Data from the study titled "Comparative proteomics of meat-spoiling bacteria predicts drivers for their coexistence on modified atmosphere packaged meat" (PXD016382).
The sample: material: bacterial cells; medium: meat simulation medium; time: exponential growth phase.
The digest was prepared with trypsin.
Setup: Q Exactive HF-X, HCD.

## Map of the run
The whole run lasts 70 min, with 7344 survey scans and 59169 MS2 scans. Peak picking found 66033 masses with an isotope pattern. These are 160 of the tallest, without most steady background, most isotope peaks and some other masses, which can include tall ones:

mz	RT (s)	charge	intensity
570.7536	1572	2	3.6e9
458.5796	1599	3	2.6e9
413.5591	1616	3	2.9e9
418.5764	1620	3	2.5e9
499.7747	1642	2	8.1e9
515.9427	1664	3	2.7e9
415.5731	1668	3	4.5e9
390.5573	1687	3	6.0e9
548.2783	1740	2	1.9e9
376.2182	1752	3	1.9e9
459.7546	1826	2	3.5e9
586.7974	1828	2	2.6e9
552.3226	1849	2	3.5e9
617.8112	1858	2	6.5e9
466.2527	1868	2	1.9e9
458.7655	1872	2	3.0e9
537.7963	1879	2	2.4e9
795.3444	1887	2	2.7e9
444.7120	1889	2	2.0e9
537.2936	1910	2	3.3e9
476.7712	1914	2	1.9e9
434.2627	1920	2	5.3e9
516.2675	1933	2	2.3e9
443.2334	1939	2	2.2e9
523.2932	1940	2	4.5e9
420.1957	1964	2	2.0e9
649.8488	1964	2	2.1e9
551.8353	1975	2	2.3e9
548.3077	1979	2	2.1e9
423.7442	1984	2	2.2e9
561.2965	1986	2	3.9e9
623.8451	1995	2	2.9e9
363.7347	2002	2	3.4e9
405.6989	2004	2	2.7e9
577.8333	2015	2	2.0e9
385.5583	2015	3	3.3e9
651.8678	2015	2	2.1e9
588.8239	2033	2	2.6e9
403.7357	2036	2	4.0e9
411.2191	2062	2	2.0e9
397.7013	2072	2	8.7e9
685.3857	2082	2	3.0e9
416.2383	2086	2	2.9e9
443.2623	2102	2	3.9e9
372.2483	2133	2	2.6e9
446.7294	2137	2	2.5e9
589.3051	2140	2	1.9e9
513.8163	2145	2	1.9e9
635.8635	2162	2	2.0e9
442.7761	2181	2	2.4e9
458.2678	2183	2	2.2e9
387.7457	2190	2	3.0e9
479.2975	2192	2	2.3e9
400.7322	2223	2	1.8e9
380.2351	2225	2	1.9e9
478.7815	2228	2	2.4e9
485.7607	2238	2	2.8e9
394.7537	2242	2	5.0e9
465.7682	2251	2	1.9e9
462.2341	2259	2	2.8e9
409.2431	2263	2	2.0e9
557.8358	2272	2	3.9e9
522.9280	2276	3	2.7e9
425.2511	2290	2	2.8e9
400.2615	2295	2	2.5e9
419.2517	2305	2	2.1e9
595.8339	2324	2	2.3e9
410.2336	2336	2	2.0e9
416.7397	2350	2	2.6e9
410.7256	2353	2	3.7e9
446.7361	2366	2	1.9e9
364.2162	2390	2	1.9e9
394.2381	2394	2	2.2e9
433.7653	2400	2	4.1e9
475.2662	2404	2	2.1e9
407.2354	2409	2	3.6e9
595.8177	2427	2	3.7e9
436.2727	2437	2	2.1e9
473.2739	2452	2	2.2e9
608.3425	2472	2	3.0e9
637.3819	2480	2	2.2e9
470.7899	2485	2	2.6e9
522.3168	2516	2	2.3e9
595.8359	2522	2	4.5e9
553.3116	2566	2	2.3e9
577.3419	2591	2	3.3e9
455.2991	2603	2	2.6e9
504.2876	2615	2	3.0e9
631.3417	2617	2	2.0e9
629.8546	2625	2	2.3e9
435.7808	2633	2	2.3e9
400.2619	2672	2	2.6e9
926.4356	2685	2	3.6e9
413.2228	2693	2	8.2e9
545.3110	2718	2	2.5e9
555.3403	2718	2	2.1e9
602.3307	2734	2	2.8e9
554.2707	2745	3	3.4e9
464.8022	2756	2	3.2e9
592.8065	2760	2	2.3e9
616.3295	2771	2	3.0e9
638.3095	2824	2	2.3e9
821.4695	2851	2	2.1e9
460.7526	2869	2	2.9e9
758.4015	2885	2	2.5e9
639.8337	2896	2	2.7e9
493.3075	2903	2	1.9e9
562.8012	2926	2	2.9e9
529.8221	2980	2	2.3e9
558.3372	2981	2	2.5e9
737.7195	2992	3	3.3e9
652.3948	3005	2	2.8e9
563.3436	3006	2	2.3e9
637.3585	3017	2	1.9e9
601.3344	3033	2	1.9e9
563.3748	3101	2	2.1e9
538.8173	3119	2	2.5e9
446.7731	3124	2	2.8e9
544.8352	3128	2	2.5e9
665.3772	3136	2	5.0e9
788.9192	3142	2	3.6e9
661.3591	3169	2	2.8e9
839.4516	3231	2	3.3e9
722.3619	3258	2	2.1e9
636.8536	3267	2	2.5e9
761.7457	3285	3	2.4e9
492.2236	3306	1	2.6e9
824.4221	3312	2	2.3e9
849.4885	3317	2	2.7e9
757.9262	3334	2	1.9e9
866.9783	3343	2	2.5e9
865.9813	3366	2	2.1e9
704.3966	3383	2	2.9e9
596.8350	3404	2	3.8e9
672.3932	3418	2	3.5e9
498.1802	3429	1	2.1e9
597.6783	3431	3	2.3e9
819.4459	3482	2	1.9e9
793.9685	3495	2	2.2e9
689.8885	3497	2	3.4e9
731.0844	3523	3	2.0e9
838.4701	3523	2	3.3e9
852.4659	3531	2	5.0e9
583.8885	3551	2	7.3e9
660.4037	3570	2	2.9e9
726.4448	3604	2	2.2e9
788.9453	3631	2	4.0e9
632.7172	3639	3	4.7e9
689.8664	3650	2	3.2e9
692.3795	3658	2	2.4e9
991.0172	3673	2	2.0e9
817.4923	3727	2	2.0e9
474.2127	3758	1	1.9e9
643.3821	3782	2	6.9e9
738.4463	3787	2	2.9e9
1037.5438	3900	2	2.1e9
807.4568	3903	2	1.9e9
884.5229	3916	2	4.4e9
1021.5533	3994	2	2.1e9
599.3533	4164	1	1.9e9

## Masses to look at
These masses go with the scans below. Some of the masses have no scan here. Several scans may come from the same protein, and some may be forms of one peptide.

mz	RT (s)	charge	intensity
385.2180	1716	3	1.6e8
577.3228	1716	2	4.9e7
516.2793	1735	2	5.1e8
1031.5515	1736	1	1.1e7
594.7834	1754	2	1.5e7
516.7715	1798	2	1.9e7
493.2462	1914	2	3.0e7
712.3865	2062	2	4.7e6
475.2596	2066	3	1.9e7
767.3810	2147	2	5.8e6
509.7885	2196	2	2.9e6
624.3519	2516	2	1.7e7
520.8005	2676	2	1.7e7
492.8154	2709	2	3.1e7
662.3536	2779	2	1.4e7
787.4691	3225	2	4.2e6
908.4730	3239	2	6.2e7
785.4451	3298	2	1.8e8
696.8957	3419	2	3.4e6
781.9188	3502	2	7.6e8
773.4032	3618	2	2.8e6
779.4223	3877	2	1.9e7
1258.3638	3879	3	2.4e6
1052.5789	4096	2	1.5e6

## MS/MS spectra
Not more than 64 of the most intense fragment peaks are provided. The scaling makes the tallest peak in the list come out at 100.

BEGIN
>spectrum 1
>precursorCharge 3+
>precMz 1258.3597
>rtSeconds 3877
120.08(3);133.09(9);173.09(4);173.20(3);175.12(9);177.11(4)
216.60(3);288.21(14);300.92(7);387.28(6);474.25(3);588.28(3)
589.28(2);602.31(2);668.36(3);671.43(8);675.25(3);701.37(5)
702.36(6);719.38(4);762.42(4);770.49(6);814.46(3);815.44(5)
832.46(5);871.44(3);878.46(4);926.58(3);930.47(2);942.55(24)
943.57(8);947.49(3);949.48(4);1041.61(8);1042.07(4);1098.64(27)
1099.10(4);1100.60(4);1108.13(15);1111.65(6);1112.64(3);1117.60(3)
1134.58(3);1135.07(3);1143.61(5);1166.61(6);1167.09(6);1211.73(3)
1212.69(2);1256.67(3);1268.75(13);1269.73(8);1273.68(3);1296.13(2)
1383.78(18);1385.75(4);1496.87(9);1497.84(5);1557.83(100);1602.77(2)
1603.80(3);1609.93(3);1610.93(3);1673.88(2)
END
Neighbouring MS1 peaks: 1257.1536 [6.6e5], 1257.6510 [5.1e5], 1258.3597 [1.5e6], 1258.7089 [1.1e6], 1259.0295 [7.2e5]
Top hit: unidentified

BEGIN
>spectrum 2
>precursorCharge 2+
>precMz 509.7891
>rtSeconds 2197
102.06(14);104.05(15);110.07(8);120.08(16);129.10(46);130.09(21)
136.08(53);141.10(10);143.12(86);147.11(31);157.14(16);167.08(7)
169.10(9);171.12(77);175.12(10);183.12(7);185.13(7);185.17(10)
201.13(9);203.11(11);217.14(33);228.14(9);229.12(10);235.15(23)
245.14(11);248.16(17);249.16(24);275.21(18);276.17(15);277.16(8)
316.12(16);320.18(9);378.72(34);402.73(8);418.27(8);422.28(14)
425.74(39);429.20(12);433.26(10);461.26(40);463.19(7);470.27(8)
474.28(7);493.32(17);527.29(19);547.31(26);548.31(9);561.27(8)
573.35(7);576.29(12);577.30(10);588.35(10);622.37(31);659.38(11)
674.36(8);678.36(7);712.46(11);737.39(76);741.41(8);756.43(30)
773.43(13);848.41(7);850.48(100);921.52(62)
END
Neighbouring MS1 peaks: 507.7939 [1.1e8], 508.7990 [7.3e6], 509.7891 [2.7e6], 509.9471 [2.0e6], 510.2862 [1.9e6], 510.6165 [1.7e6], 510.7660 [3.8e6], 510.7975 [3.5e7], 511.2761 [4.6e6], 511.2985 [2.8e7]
Top hit: VYPALEAGAK - likely
Peak identities: 102.06 (immonium E), 129.10 (y1-H2O), 130.09 (y1-NH3), 136.08 (immonium Y), 147.11 (y1), 201.13 (y2-NH3), 235.15 (a2), 245.14 (b2-H2O), 378.72 (y8++), 588.35 (y6), 659.38 (y7), 756.43 (y8)
Apparently also in the isolation window: RYLNEGDMEAVTK (3+, m/z 509.26): 248.16 (y2), 320.18 (b2), 418.27 (y4), 433.26 (b3), 547.31 (b4), 678.36 (y6), 848.41 (b7)

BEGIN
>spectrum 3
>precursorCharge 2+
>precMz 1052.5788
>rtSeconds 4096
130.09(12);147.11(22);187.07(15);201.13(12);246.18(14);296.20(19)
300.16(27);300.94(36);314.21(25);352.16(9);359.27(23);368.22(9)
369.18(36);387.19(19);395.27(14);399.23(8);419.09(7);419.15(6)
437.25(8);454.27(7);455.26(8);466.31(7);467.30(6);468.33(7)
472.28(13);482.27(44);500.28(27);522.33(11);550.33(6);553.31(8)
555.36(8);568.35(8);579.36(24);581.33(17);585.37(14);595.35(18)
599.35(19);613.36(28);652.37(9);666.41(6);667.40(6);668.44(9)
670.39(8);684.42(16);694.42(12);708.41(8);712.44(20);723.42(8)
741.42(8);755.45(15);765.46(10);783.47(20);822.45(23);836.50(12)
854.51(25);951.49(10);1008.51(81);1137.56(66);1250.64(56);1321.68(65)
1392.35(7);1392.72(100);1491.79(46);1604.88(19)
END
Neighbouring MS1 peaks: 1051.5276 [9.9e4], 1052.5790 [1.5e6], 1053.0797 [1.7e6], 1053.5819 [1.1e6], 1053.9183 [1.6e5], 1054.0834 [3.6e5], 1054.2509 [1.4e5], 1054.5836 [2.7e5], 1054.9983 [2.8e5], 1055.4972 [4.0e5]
Top hit: GELSLLVAAIEGENEGYLVK - near certain
Peak identities: 130.09 (y1-NH3), 147.11 (y1), 187.07 (b2), 201.13 (internal-LS), 246.18 (y2), 296.20 (internal-LSL-H2O), 300.16 (b3), 314.21 (internal-LSL), 359.27 (y3), 369.18 (b4-H2O), 387.19 (b4), 472.28 (a5), 482.27 (b5-H2O), 500.28 (b5), 522.33 (y4), 579.36 (y5), 585.37 (a6), 595.35 (b6-H2O), 613.36 (b6), 694.42 (b7-H2O), 712.44 (b7), 765.46 (b8-H2O), 783.47 (b8), 822.45 (y7), 836.50 (b9-H2O), 854.51 (b9), 951.49 (y8), 1008.51 (y9), 1137.56 (y10), 1250.64 (y11), 1321.68 (y12), 1392.72 (y13), 1491.79 (y14), 1604.88 (y15)

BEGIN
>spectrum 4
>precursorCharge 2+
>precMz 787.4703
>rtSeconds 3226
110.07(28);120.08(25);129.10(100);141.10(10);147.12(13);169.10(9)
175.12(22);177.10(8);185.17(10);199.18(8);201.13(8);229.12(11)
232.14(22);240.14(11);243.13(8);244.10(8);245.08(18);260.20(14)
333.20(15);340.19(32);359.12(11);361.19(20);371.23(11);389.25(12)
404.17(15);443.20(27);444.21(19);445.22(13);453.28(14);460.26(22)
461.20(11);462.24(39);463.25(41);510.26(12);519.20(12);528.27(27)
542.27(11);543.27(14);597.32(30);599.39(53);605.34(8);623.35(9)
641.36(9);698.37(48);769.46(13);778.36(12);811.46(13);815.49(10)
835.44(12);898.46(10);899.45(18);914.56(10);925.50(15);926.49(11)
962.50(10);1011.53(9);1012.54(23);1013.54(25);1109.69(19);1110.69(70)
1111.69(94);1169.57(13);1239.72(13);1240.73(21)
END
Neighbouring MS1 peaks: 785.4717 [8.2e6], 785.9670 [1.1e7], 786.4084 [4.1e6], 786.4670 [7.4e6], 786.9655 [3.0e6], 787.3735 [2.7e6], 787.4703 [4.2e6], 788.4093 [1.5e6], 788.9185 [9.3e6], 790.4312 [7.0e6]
Top hit: no peptide assigned

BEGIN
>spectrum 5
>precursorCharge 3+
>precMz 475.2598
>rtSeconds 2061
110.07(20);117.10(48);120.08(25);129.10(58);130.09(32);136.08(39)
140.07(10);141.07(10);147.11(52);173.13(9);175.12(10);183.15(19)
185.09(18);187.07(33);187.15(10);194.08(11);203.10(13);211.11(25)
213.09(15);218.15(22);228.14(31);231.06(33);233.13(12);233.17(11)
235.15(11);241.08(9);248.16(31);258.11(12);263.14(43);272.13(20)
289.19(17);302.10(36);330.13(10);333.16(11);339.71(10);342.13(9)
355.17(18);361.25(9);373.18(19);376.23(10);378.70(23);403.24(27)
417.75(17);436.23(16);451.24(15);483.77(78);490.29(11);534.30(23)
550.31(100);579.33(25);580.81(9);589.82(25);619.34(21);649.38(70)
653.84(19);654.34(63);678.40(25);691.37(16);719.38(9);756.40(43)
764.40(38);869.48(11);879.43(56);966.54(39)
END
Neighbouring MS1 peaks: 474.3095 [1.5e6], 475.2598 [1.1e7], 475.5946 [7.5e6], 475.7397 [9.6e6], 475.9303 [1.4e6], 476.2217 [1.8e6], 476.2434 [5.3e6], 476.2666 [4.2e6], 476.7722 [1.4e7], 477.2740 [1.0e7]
Top hit: VQETPLHEELTK - near certain
Peak identities: 110.07 (immonium H), 129.10 (y1-H2O), 130.09 (y1-NH3), 147.11 (y1), 211.11 (b2-NH3), 228.14 (b2), 248.16 (y2), 361.25 (y3), 378.70 (y6++), 483.77 (y8++), 490.29 (y4), 534.30 (y9++), 589.82 (y10-H2O++), 619.34 (y5), 653.84 (y11-H2O++), 654.34 (y11-NH3++), 719.38 (internal-PLHEEL), 756.40 (y6), 869.48 (y7), 966.54 (y8)

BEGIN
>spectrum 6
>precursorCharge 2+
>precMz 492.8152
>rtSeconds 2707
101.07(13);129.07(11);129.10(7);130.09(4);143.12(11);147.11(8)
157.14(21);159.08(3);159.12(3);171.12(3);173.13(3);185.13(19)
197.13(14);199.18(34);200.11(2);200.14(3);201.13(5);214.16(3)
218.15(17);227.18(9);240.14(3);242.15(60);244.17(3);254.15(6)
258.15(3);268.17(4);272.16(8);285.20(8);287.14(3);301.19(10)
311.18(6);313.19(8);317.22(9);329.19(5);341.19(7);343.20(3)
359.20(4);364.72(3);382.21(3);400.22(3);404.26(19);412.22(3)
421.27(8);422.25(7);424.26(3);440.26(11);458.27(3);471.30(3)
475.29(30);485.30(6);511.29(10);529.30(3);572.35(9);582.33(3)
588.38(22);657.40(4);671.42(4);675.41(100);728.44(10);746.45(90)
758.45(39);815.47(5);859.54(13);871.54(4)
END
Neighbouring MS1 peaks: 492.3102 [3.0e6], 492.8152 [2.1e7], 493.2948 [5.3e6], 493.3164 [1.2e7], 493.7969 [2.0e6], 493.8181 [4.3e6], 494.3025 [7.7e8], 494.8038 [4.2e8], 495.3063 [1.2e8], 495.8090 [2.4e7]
Top hit: LLSVTGIGPK - near certain
Peak identities: 129.10 (y1-H2O), 130.09 (y1-NH3), 147.11 (y1), 199.18 (a2), 227.18 (b2), 244.17 (y2), 301.19 (y3), 471.30 (y5), 572.35 (y6), 671.42 (y7), 758.45 (y8), 871.54 (y9)

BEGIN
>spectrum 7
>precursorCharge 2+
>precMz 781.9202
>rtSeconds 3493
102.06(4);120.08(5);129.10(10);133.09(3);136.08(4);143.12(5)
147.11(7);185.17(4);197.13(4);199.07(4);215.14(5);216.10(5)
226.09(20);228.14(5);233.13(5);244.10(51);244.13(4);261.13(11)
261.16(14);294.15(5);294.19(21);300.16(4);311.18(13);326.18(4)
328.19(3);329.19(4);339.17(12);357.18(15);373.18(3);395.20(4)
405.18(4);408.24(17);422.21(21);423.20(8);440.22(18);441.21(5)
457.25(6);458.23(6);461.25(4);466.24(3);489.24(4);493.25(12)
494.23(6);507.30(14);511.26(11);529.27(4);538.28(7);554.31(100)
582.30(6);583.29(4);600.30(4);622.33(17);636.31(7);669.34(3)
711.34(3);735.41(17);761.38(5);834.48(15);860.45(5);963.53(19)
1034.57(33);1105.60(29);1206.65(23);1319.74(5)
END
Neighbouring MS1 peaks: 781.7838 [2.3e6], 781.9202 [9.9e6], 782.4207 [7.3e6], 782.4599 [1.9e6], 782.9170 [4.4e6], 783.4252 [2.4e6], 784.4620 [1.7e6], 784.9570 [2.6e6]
Top hit: ENLTAAEVIDVFNK - near certain
Peak identities: 102.06 (a1), 120.08 (immonium F), 129.10 (y1-H2O), 147.11 (y1), 197.13 (internal-LT-H2O), 215.14 (internal-LT), 216.10 (a2), 226.09 (b2-H2O), 228.14 (internal-NL), 244.10 (b2), 244.13 (y2-NH3), 261.16 (y2), 300.16 (internal-AEV), 328.19 (internal-VID), 329.19 (a3), 339.17 (b3-H2O), 357.18 (b3), 373.18 (internal-TAAE), 440.22 (b4-H2O), 458.23 (b4), 507.30 (y4), 511.26 (b5-H2O), 529.27 (b5), 582.30 (b6-H2O), 583.29 (b6-NH3), 600.30 (b6), 622.33 (y5), 711.34 (b7-H2O), 735.41 (y6), 834.48 (y7), 963.53 (y8), 1034.57 (y9), 1105.60 (y10), 1206.65 (y11), 1319.74 (y12)

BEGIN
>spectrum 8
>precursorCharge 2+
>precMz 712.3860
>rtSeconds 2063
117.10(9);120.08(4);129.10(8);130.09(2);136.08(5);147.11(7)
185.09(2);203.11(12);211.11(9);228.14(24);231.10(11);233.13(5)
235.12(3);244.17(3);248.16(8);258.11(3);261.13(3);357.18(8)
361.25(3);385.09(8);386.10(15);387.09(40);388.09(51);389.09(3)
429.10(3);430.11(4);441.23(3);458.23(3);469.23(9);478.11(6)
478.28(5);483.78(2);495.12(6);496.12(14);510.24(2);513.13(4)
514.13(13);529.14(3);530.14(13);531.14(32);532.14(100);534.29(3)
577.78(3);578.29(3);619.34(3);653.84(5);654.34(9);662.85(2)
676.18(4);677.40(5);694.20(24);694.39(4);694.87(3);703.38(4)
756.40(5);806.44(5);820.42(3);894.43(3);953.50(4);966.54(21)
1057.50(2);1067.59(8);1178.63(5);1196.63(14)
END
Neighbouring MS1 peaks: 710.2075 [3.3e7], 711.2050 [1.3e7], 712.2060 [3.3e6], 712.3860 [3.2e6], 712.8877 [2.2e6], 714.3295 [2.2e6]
The same neutral mass as scan 5, at another charge and at about the same time. Recurring here: scan 5's y1, y2, y3, y5, y6, y8, y8++ and y9++.
Top hit: VQETPLHEELTK - near certain
Peak identities: 129.10 (y1-H2O), 130.09 (y1-NH3), 147.11 (y1), 211.11 (b2-NH3), 228.14 (b2), 248.16 (y2), 357.18 (b3), 361.25 (y3), 458.23 (b4), 483.78 (y8++), 534.29 (y9++), 619.34 (y5), 653.84 (y11-H2O++), 654.34 (y11-NH3++), 662.85 (y11++), 703.38 (parent-H2O++), 756.40 (y6), 966.54 (y8), 1067.59 (y9), 1178.63 (y10-H2O), 1196.63 (y10)

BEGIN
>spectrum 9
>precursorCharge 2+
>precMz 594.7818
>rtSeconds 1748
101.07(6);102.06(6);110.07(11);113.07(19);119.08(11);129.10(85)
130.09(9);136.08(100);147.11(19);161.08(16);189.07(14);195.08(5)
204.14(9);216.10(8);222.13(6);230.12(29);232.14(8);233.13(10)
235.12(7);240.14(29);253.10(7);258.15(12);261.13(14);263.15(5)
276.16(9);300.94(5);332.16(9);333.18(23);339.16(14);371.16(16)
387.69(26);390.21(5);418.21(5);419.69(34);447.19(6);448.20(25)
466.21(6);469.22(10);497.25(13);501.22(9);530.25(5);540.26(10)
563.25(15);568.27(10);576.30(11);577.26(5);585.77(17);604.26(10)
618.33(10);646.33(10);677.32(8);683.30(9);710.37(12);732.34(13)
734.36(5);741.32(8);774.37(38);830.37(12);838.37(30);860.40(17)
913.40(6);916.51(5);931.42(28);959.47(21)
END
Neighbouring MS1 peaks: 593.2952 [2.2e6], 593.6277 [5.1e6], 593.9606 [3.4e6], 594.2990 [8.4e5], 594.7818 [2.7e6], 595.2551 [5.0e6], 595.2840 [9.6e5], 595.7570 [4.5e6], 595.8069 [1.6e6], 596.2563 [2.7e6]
Top hit: EKTFDYEEK - near certain
Peak identities: 102.06 (a1), 129.10 (y1-H2O), 130.09 (y1-NH3), 136.08 (immonium Y), 147.11 (y1), 240.14 (b2-H2O), 258.15 (b2), 276.16 (y2), 448.20 (b7-H2O++), 466.21 (y7++), 530.25 (y8++), 568.27 (y4), 585.77 (parent-H2O++), 604.26 (b5-NH3), 683.30 (y5), 830.37 (y6), 913.40 (b7), 931.42 (y7)

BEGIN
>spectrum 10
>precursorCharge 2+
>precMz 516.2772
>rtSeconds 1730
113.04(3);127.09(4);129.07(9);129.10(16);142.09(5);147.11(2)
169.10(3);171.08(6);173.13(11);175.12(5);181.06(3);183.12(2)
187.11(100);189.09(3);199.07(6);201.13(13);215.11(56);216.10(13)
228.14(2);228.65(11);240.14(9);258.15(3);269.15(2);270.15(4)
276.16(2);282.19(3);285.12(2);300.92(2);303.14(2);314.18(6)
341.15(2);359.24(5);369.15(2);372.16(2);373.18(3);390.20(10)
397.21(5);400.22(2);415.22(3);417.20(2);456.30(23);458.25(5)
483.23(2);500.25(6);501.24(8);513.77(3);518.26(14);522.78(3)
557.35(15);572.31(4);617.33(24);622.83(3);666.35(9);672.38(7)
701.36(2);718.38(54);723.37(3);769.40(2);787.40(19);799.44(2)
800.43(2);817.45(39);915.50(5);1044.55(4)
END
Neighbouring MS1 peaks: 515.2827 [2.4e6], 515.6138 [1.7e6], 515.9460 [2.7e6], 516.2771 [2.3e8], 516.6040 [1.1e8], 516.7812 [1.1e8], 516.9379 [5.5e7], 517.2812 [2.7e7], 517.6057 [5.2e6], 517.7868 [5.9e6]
Top hit: DVVTVQNEK - very likely
Peak identities: 129.10 (y1-H2O), 147.11 (y1), 173.13 (internal-VT-CO), 183.12 (internal-VT-H2O), 187.11 (a2), 201.13 (internal-VT), 215.11 (b2), 228.14 (internal-VQ), 258.15 (y2-H2O), 276.16 (y2), 314.18 (b3), 372.16 (internal-QNE), 373.18 (y3-NH3), 390.20 (y3), 397.21 (b4-H2O), 400.22 (y7-H2O++), 415.22 (b4), 500.25 (y4-H2O), 501.24 (y4-NH3), 518.26 (y4), 617.33 (y5), 701.36 (y6-NH3), 718.38 (y6), 799.44 (y7-H2O), 800.43 (y7-NH3), 817.45 (y7)
Apparently also in the isolation window: TNSTVEKNDTPAIR (3+, m/z 515.94): 175.12 (y1), 216.10 (b2), 303.14 (b3), 359.24 (y3), 456.30 (y4), 557.35 (y5), 672.38 (y6)

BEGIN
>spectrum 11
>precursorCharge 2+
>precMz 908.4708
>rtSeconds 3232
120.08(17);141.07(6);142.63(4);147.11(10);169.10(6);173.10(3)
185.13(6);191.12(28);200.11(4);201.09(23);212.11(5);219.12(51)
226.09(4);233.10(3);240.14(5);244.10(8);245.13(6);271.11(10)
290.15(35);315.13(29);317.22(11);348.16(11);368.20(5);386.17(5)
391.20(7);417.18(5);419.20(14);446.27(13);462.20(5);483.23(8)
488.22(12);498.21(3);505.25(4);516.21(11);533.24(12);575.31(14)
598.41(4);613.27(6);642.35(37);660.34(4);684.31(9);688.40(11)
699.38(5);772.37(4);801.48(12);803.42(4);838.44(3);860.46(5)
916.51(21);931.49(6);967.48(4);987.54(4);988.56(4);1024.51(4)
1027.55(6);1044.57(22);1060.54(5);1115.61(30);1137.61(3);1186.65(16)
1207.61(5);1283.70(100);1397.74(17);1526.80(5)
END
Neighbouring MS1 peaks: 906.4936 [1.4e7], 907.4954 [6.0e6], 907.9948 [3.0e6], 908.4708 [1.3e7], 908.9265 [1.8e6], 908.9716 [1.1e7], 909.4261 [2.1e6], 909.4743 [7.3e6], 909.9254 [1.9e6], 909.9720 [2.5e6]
Top hit: AFAENPAAQDLLEEGIK - near certain
Peak identities: 120.08 (immonium F), 147.11 (y1), 169.10 (internal-PA), 173.10 (internal-AE-CO), 191.12 (a2), 200.11 (internal-AQ), 201.09 (internal-AE), 212.11 (internal-NP), 219.12 (b2), 226.09 (internal-EN-H2O), 240.14 (internal-PAA), 244.10 (internal-EN), 290.15 (b3), 315.13 (internal-AEN), 317.22 (y3), 348.16 (internal-FAE), 368.20 (internal-PAAQ), 386.17 (internal-AAQD), 391.20 (a4), 419.20 (b4), 446.27 (y4), 462.20 (internal-FAEN), 483.23 (internal-PAAQD), 505.25 (a5), 516.21 (b5-NH3), 533.24 (b5), 575.31 (y5), 613.27 (b6-NH3), 642.35 (y12++), 684.31 (b7-NH3), 688.40 (y6), 699.38 (y13++), 772.37 (b8), 801.48 (y7), 916.51 (y8), 1027.55 (y9-NH3), 1044.57 (y9), 1115.61 (y10), 1186.65 (y11), 1283.70 (y12), 1397.74 (y13), 1526.80 (y14)
Apparently also in the isolation window: EMSDFFEATVANGAEAK (2+, m/z 908.92): 660.34 (y7), 860.46 (y9), 931.49 (y10), 1060.54 (y11), 1207.61 (y12)

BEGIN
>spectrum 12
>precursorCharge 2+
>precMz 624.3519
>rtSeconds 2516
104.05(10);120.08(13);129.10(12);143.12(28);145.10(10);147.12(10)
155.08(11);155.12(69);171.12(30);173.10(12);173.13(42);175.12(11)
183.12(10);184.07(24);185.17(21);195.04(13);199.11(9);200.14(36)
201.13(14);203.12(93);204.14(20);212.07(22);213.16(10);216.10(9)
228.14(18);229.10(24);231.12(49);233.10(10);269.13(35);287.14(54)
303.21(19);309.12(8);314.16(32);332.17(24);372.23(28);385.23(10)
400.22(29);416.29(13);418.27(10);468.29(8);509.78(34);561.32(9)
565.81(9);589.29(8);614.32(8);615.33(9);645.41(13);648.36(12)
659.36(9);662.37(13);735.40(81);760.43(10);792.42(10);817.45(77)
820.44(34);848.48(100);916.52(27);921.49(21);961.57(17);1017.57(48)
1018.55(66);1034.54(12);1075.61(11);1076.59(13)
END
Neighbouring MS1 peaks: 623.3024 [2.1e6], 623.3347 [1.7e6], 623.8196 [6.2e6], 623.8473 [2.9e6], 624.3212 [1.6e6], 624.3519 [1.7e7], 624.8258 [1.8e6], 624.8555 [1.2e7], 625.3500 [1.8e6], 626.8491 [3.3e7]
Top hit: ATNIISTESALK - very likely
Peak identities: 129.10 (y1-H2O), 145.10 (a2), 147.12 (y1), 155.08 (b2-H2O), 173.10 (b2), 269.13 (b3-H2O), 287.14 (b3), 372.23 (a4), 400.22 (b4), 418.27 (y4), 648.36 (y6), 735.40 (y7), 848.48 (y8), 961.57 (y9), 1075.61 (y10)
Apparently also in the isolation window: NNPTGTTSWLR (2+, m/z 623.82): 175.12 (y1), 229.10 (b2), 561.32 (y4), 662.37 (y5), 820.44 (y7), 921.49 (y8)

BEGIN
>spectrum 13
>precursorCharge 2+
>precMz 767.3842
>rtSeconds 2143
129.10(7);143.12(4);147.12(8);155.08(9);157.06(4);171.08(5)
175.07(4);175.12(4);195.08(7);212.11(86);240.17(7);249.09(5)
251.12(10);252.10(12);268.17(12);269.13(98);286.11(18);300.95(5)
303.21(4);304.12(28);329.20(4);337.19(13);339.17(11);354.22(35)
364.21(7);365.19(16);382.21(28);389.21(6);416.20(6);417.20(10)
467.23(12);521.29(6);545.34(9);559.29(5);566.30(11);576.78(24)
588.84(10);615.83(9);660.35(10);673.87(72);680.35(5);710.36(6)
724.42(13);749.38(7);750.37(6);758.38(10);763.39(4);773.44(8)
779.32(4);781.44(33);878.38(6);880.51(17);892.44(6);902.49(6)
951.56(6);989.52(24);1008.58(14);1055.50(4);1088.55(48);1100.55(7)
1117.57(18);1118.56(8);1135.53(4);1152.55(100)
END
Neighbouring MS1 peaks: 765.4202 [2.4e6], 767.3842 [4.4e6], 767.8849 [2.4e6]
Top hit: NPGIPYENQM(ox)VQK - near certain
Peak identities: 129.10 (y1-H2O), 147.12 (y1), 155.08 (internal-PG), 195.08 (b2-NH3), 212.11 (b2), 251.12 (b3-H2O), 252.10 (b3-NH3), 268.17 (internal-PGI), 269.13 (b3), 354.22 (a4), 364.21 (b4-H2O), 365.19 (b4-NH3), 382.21 (b4), 576.78 (y9++), 710.36 (y12++), 758.38 (parent-H2O++), 763.39 (y6), 779.32 (internal-PYENQM(ox)), 892.44 (y7), 1055.50 (y8), 1088.55 (y9-CH4SO), 1135.53 (y9-NH3), 1152.55 (y9)

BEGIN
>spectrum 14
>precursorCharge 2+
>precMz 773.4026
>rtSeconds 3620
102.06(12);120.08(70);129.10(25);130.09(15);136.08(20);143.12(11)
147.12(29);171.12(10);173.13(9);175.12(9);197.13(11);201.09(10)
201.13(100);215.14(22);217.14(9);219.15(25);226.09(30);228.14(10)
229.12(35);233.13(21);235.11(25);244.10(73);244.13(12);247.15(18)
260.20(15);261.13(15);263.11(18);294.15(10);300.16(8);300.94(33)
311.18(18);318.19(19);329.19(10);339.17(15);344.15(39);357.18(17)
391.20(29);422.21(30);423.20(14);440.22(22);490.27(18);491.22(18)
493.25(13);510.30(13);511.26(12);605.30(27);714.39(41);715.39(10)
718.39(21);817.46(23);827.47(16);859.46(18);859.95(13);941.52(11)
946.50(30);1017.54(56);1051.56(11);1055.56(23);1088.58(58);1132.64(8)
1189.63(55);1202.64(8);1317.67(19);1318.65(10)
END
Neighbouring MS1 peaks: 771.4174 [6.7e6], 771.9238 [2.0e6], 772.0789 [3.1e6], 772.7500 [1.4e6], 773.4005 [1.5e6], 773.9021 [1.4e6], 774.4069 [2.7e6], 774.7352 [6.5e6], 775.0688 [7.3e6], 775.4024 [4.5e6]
Against scan 7, this peptide measures about 17.04 Da lighter. Recurring here: that scan's b2, b3 and y1. Moved by the same mass: scan 7's y4 to 490.27, y5 to 605.30, y6 to 718.39, y7 to 817.46, y8 to 946.50.
Top hit: ENLTAAEVIDVFN(-nh3)K - likely
Peak identities: 102.06 (a1), 120.08 (immonium F), 129.10 (y1-H2O), 130.09 (y1-NH3), 147.12 (y1), 197.13 (internal-LT-H2O), 201.09 (internal-AE), 201.13 (internal-EV-CO), 215.14 (internal-LT), 219.15 (internal-VF-CO), 226.09 (b2-H2O), 228.14 (internal-NL), 229.12 (internal-EV), 244.10 (b2), 244.13 (y2), 247.15 (internal-VF), 300.16 (internal-AEV), 329.19 (a3), 339.17 (b3-H2O), 357.18 (b3), 391.20 (y3), 440.22 (b4-H2O), 490.27 (y4), 511.26 (b5-H2O), 605.30 (y5), 718.39 (y6), 817.46 (y7), 946.50 (y8), 1017.54 (y9), 1088.58 (y10), 1189.63 (y11)

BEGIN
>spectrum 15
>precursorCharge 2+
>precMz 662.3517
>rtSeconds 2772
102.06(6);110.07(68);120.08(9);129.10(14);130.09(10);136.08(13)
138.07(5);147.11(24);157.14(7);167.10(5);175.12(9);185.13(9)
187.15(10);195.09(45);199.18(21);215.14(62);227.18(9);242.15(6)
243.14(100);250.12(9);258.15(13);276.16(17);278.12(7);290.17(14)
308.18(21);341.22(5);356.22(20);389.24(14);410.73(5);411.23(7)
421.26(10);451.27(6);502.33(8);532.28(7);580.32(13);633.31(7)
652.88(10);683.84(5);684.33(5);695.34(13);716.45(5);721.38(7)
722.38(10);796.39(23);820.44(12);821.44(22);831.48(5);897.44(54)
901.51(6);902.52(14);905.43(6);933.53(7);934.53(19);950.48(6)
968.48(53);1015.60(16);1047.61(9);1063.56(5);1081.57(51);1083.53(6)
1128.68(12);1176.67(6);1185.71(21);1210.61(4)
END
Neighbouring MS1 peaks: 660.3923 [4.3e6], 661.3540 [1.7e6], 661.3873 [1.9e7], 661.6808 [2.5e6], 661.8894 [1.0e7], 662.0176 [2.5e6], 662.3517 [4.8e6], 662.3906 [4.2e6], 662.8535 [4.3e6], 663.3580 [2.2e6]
Top hit: LELATTDEYIR - near certain
Peak identities: 102.06 (immonium E), 136.08 (immonium Y), 157.14 (internal-LA-CO), 175.12 (y1), 185.13 (internal-LA), 215.14 (a2), 243.14 (b2), 356.22 (b3), 451.27 (y3), 532.28 (y9-H2O++), 580.32 (y4), 695.34 (y5), 796.39 (y6), 897.44 (y7), 950.48 (y8-H2O), 968.48 (y8), 1063.56 (y9-H2O), 1081.57 (y9), 1210.61 (y10)
Apparently also in the isolation window: HGLIADNVLLEK (2+, m/z 661.39): 147.11 (y1), 195.09 (b2), 276.16 (y2), 308.18 (b3), 389.24 (y3), 421.26 (b4), 502.33 (y4), 721.38 (b7), 820.44 (b8), 901.51 (y8), 933.53 (b9)

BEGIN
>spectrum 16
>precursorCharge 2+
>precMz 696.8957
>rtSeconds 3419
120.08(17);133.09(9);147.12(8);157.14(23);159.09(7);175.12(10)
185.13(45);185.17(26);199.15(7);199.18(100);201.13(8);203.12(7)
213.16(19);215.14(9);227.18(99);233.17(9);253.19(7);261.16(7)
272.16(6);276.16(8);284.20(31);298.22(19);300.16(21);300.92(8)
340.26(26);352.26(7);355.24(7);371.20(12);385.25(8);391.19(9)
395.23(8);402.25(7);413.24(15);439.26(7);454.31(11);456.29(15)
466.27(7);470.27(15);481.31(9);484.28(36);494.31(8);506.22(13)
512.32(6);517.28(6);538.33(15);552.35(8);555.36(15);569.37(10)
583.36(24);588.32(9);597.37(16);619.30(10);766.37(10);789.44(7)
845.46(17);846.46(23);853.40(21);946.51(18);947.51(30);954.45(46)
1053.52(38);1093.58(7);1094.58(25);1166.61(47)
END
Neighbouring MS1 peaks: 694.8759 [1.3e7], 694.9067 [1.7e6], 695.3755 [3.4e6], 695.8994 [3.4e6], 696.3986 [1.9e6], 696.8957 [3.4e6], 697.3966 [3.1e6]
Top hit: IIIVTSFIDDEK - near certain
Peak identities: 120.08 (immonium F), 147.12 (y1), 199.18 (a2), 227.18 (b2), 276.16 (y2), 340.26 (b3), 391.19 (y3), 506.22 (y4), 619.30 (y5), 766.37 (y6), 853.40 (y7), 954.45 (y8), 1053.52 (y9), 1166.61 (y10)
Apparently also in the isolation window: ALLFTGSIADNLR (2+, m/z 695.90): 175.12 (y1), 185.13 (b2), 298.22 (b3), 402.25 (y3), 517.28 (y4), 588.32 (y5), 845.46 (y8), 946.51 (y9), 1093.58 (y10)

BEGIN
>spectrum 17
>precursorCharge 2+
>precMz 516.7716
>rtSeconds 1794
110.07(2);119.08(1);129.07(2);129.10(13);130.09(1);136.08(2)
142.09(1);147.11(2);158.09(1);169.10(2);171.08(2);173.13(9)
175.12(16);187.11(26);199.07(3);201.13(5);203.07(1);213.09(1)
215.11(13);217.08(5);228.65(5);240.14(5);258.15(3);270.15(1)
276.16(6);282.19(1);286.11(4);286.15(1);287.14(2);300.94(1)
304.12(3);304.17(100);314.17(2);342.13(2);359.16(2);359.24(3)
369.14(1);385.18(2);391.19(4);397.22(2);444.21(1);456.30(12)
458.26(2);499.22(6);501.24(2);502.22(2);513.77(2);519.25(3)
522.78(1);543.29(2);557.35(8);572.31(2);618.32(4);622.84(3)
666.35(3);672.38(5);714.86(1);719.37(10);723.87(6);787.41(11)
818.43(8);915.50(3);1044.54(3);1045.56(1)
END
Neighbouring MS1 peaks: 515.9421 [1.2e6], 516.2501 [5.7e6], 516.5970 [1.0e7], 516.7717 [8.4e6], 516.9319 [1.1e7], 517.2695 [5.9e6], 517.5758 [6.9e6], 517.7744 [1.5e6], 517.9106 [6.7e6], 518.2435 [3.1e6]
Against scan 10, the neutral mass is about 0.99 Da heavier. Recurring here: that scan's b2, b3, y1 and y2. Shifted by that mass: that scan's y3 to 391.19, y4 to 519.25, y5 to 618.32, y6 to 719.37, y7 to 818.43.
Top hit: DVVTVQN(deam)EK - near certain
Peak identities: 129.10 (y1-H2O), 130.09 (y1-NH3), 147.11 (y1), 187.11 (a2), 215.11 (b2), 258.15 (y2-H2O), 276.16 (y2), 314.17 (b3), 391.19 (y3), 397.22 (b4-H2O), 444.21 (internal-TVQN(deam)), 501.24 (y4-H2O), 502.22 (y4-NH3), 519.25 (y4), 618.32 (y5), 719.37 (y6), 818.43 (y7)

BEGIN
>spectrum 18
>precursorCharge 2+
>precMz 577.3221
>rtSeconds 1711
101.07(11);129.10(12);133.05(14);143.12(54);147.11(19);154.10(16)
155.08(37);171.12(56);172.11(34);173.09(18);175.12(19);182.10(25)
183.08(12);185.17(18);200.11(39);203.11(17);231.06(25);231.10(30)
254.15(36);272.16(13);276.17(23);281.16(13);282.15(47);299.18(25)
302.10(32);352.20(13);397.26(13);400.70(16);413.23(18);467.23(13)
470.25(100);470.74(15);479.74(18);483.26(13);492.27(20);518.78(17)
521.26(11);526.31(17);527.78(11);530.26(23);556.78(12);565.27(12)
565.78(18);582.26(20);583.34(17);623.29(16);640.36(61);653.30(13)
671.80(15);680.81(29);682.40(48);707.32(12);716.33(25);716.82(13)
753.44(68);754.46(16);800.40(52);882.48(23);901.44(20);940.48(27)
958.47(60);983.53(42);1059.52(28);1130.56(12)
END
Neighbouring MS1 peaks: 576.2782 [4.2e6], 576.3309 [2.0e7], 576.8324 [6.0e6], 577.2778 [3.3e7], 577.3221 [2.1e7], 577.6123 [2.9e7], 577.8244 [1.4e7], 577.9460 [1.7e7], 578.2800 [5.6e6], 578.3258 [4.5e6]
Top hit: VATEAGVEHIK - near certain
Peak identities: 129.10 (y1-H2O), 143.12 (a2), 147.11 (y1), 171.12 (b2), 254.15 (b3-H2O), 272.16 (b3), 397.26 (y3), 483.26 (y9-H2O++), 492.27 (y9++), 518.78 (y10-H2O++), 526.31 (y4), 527.78 (y10++), 682.40 (y6), 753.44 (y7), 882.48 (y8), 983.53 (y9)
Apparently also in the isolation window: QAVANDATGTC(cam)GIGHTR (3+, m/z 576.95): 175.12 (y1), 200.11 (b2), 276.17 (y2), 299.18 (b3), 413.23 (y3), 470.25 (y4), 583.34 (y5), 640.36 (y6), 800.40 (y7), 901.44 (y8), 958.47 (y9), 1059.52 (y10), 1130.56 (y11)

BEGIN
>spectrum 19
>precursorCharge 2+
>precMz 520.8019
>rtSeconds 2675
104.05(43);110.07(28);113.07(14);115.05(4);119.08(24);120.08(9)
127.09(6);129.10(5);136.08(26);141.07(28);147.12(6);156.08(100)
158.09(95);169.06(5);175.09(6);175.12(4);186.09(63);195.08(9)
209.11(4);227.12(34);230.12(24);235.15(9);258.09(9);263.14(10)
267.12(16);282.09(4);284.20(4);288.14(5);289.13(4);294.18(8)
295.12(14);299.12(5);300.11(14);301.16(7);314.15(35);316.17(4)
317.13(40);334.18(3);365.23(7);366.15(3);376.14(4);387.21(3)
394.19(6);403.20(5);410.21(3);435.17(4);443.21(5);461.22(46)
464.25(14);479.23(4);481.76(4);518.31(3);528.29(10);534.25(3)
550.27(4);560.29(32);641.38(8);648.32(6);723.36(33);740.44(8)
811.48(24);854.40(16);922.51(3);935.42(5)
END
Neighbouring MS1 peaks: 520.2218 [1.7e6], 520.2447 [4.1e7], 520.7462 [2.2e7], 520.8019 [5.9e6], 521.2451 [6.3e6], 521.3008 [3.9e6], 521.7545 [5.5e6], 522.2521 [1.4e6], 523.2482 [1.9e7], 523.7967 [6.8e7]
Top hit: TQAVIYAFK - very likely
Peak identities: 120.08 (immonium F), 129.10 (y1-H2O), 136.08 (immonium Y), 147.12 (y1), 230.12 (b2), 294.18 (y2), 301.16 (b3), 365.23 (y3), 528.29 (y4), 641.38 (y5), 740.44 (y6), 811.48 (y7), 922.51 (y8-NH3)

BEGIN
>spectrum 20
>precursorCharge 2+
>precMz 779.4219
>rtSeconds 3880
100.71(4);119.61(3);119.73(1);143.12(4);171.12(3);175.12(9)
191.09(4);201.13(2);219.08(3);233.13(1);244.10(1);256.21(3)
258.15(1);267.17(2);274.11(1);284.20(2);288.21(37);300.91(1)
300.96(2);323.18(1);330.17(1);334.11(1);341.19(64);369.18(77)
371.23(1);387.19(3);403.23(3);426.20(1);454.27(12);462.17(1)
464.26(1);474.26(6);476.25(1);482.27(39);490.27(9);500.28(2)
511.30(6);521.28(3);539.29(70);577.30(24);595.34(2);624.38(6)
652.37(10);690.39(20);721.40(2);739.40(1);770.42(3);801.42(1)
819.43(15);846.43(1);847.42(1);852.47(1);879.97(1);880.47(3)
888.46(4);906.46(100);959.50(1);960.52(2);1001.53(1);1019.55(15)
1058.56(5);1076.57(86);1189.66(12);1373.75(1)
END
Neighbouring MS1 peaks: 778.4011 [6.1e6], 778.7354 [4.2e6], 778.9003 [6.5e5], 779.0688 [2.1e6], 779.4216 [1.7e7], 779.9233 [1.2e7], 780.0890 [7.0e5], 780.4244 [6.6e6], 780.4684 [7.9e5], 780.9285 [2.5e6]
Top hit: (pyro)-QSGLLGISELSSDLR - near certain
Peak identities: 143.12 (internal-GL-CO), 171.12 (internal-GL), 175.12 (y1), 201.13 (internal-IS), 258.15 (internal-SGL), 284.20 (internal-GLL), 288.21 (y2), 330.17 (internal-ISE), 341.19 (a4), 369.18 (b4), 371.23 (internal-SGLL), 387.19 (internal-GISE), 403.23 (y3), 454.27 (a5), 464.26 (b5-H2O), 482.27 (b5), 490.27 (y4), 511.30 (a6), 521.28 (b6-H2O), 539.29 (b6), 577.30 (y5), 595.34 (y11++), 624.38 (a7), 652.37 (b7), 690.39 (y6), 721.40 (b8-H2O), 770.42 (parent-H2O++), 801.42 (y7-H2O), 819.43 (y7), 888.46 (y8-H2O), 906.46 (y8), 1001.53 (y9-H2O), 1019.55 (y9), 1058.56 (y10-H2O), 1076.57 (y10), 1189.66 (y11)
Apparently also in the isolation window: M(ox)ADQISDAILDAILEKDPMAR (3+, m/z 778.07): 219.08 (b2), 334.11 (b3), 462.17 (b4), 474.26 (y4), 846.43 (y7)

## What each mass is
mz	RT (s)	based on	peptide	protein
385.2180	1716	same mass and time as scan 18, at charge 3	VATEAGVEHIK	murD
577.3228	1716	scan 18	VATEAGVEHIK	murD
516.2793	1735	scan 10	DVVTVQNEK	ackA
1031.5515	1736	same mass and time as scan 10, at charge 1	DVVTVQNEK	ackA
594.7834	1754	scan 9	EKTFDYEEK	Membrane protein FxsA (A0A1D2JZX8)
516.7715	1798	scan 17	DVVTVQN(deam)EK	ackA
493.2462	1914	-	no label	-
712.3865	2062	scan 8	VQETPLHEELTK	liaR
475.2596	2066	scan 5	VQETPLHEELTK	liaR
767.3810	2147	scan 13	NPGIPYENQM(ox)VQK	murD
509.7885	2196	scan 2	VYPALEAGAK (uncertain)	liaR, if the peptide is right
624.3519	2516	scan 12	ATNIISTESALK	murD
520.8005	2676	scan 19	TQAVIYAFK	liaR
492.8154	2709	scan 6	LLSVTGIGPK	ruvA
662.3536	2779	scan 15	LELATTDEYIR	ruvA
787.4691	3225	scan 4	no label	-
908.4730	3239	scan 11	AFAENPAAQDLLEEGIK	murD
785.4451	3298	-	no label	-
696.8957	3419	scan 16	IIIVTSFIDDEK	liaR
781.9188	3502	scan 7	ENLTAAEVIDVFNK	ackA
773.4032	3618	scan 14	ENLTAAEVIDVFN(-nh3)K (uncertain)	ackA, if the peptide is right
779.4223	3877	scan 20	(pyro)-QSGLLGISELSSDLR	ackA
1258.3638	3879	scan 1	no label	-
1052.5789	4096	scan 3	GELSLLVAAIEGENEGYLVK	ruvA

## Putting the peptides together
- Scans 3, 6 and 15: 3 peptides of Holliday junction branch migration complex subunit RuvA (ruvA, A0A1D2L474). These scans cover residues 74-83, 92-111 and 178-188 of its 196 residues.
- Scans 5, 8, 16 and 19: 3 peptides of DNA-binding response regulator (liaR, A0A1D2LZD5). These scans cover residues 78-89, 140-151 and 197-205 of its 210 residues. Scan 2 may belong here too.
- Scans 7, 10, 17 and 20: 3 peptides of Acetate kinase (ackA, A0A1D2LLN0). These scans cover residues 256-284 and 393-401 of its 401 residues. Scan 14 may belong here too.
- Scans 11, 12, 13 and 18: 4 peptides of UDP-N-acetylmuramoylalanine--D-glutamate ligase (murD, A0A1D2LHU6). These scans cover residues 42-58, 79-91, 332-343 and 388-398 of its 450 residues.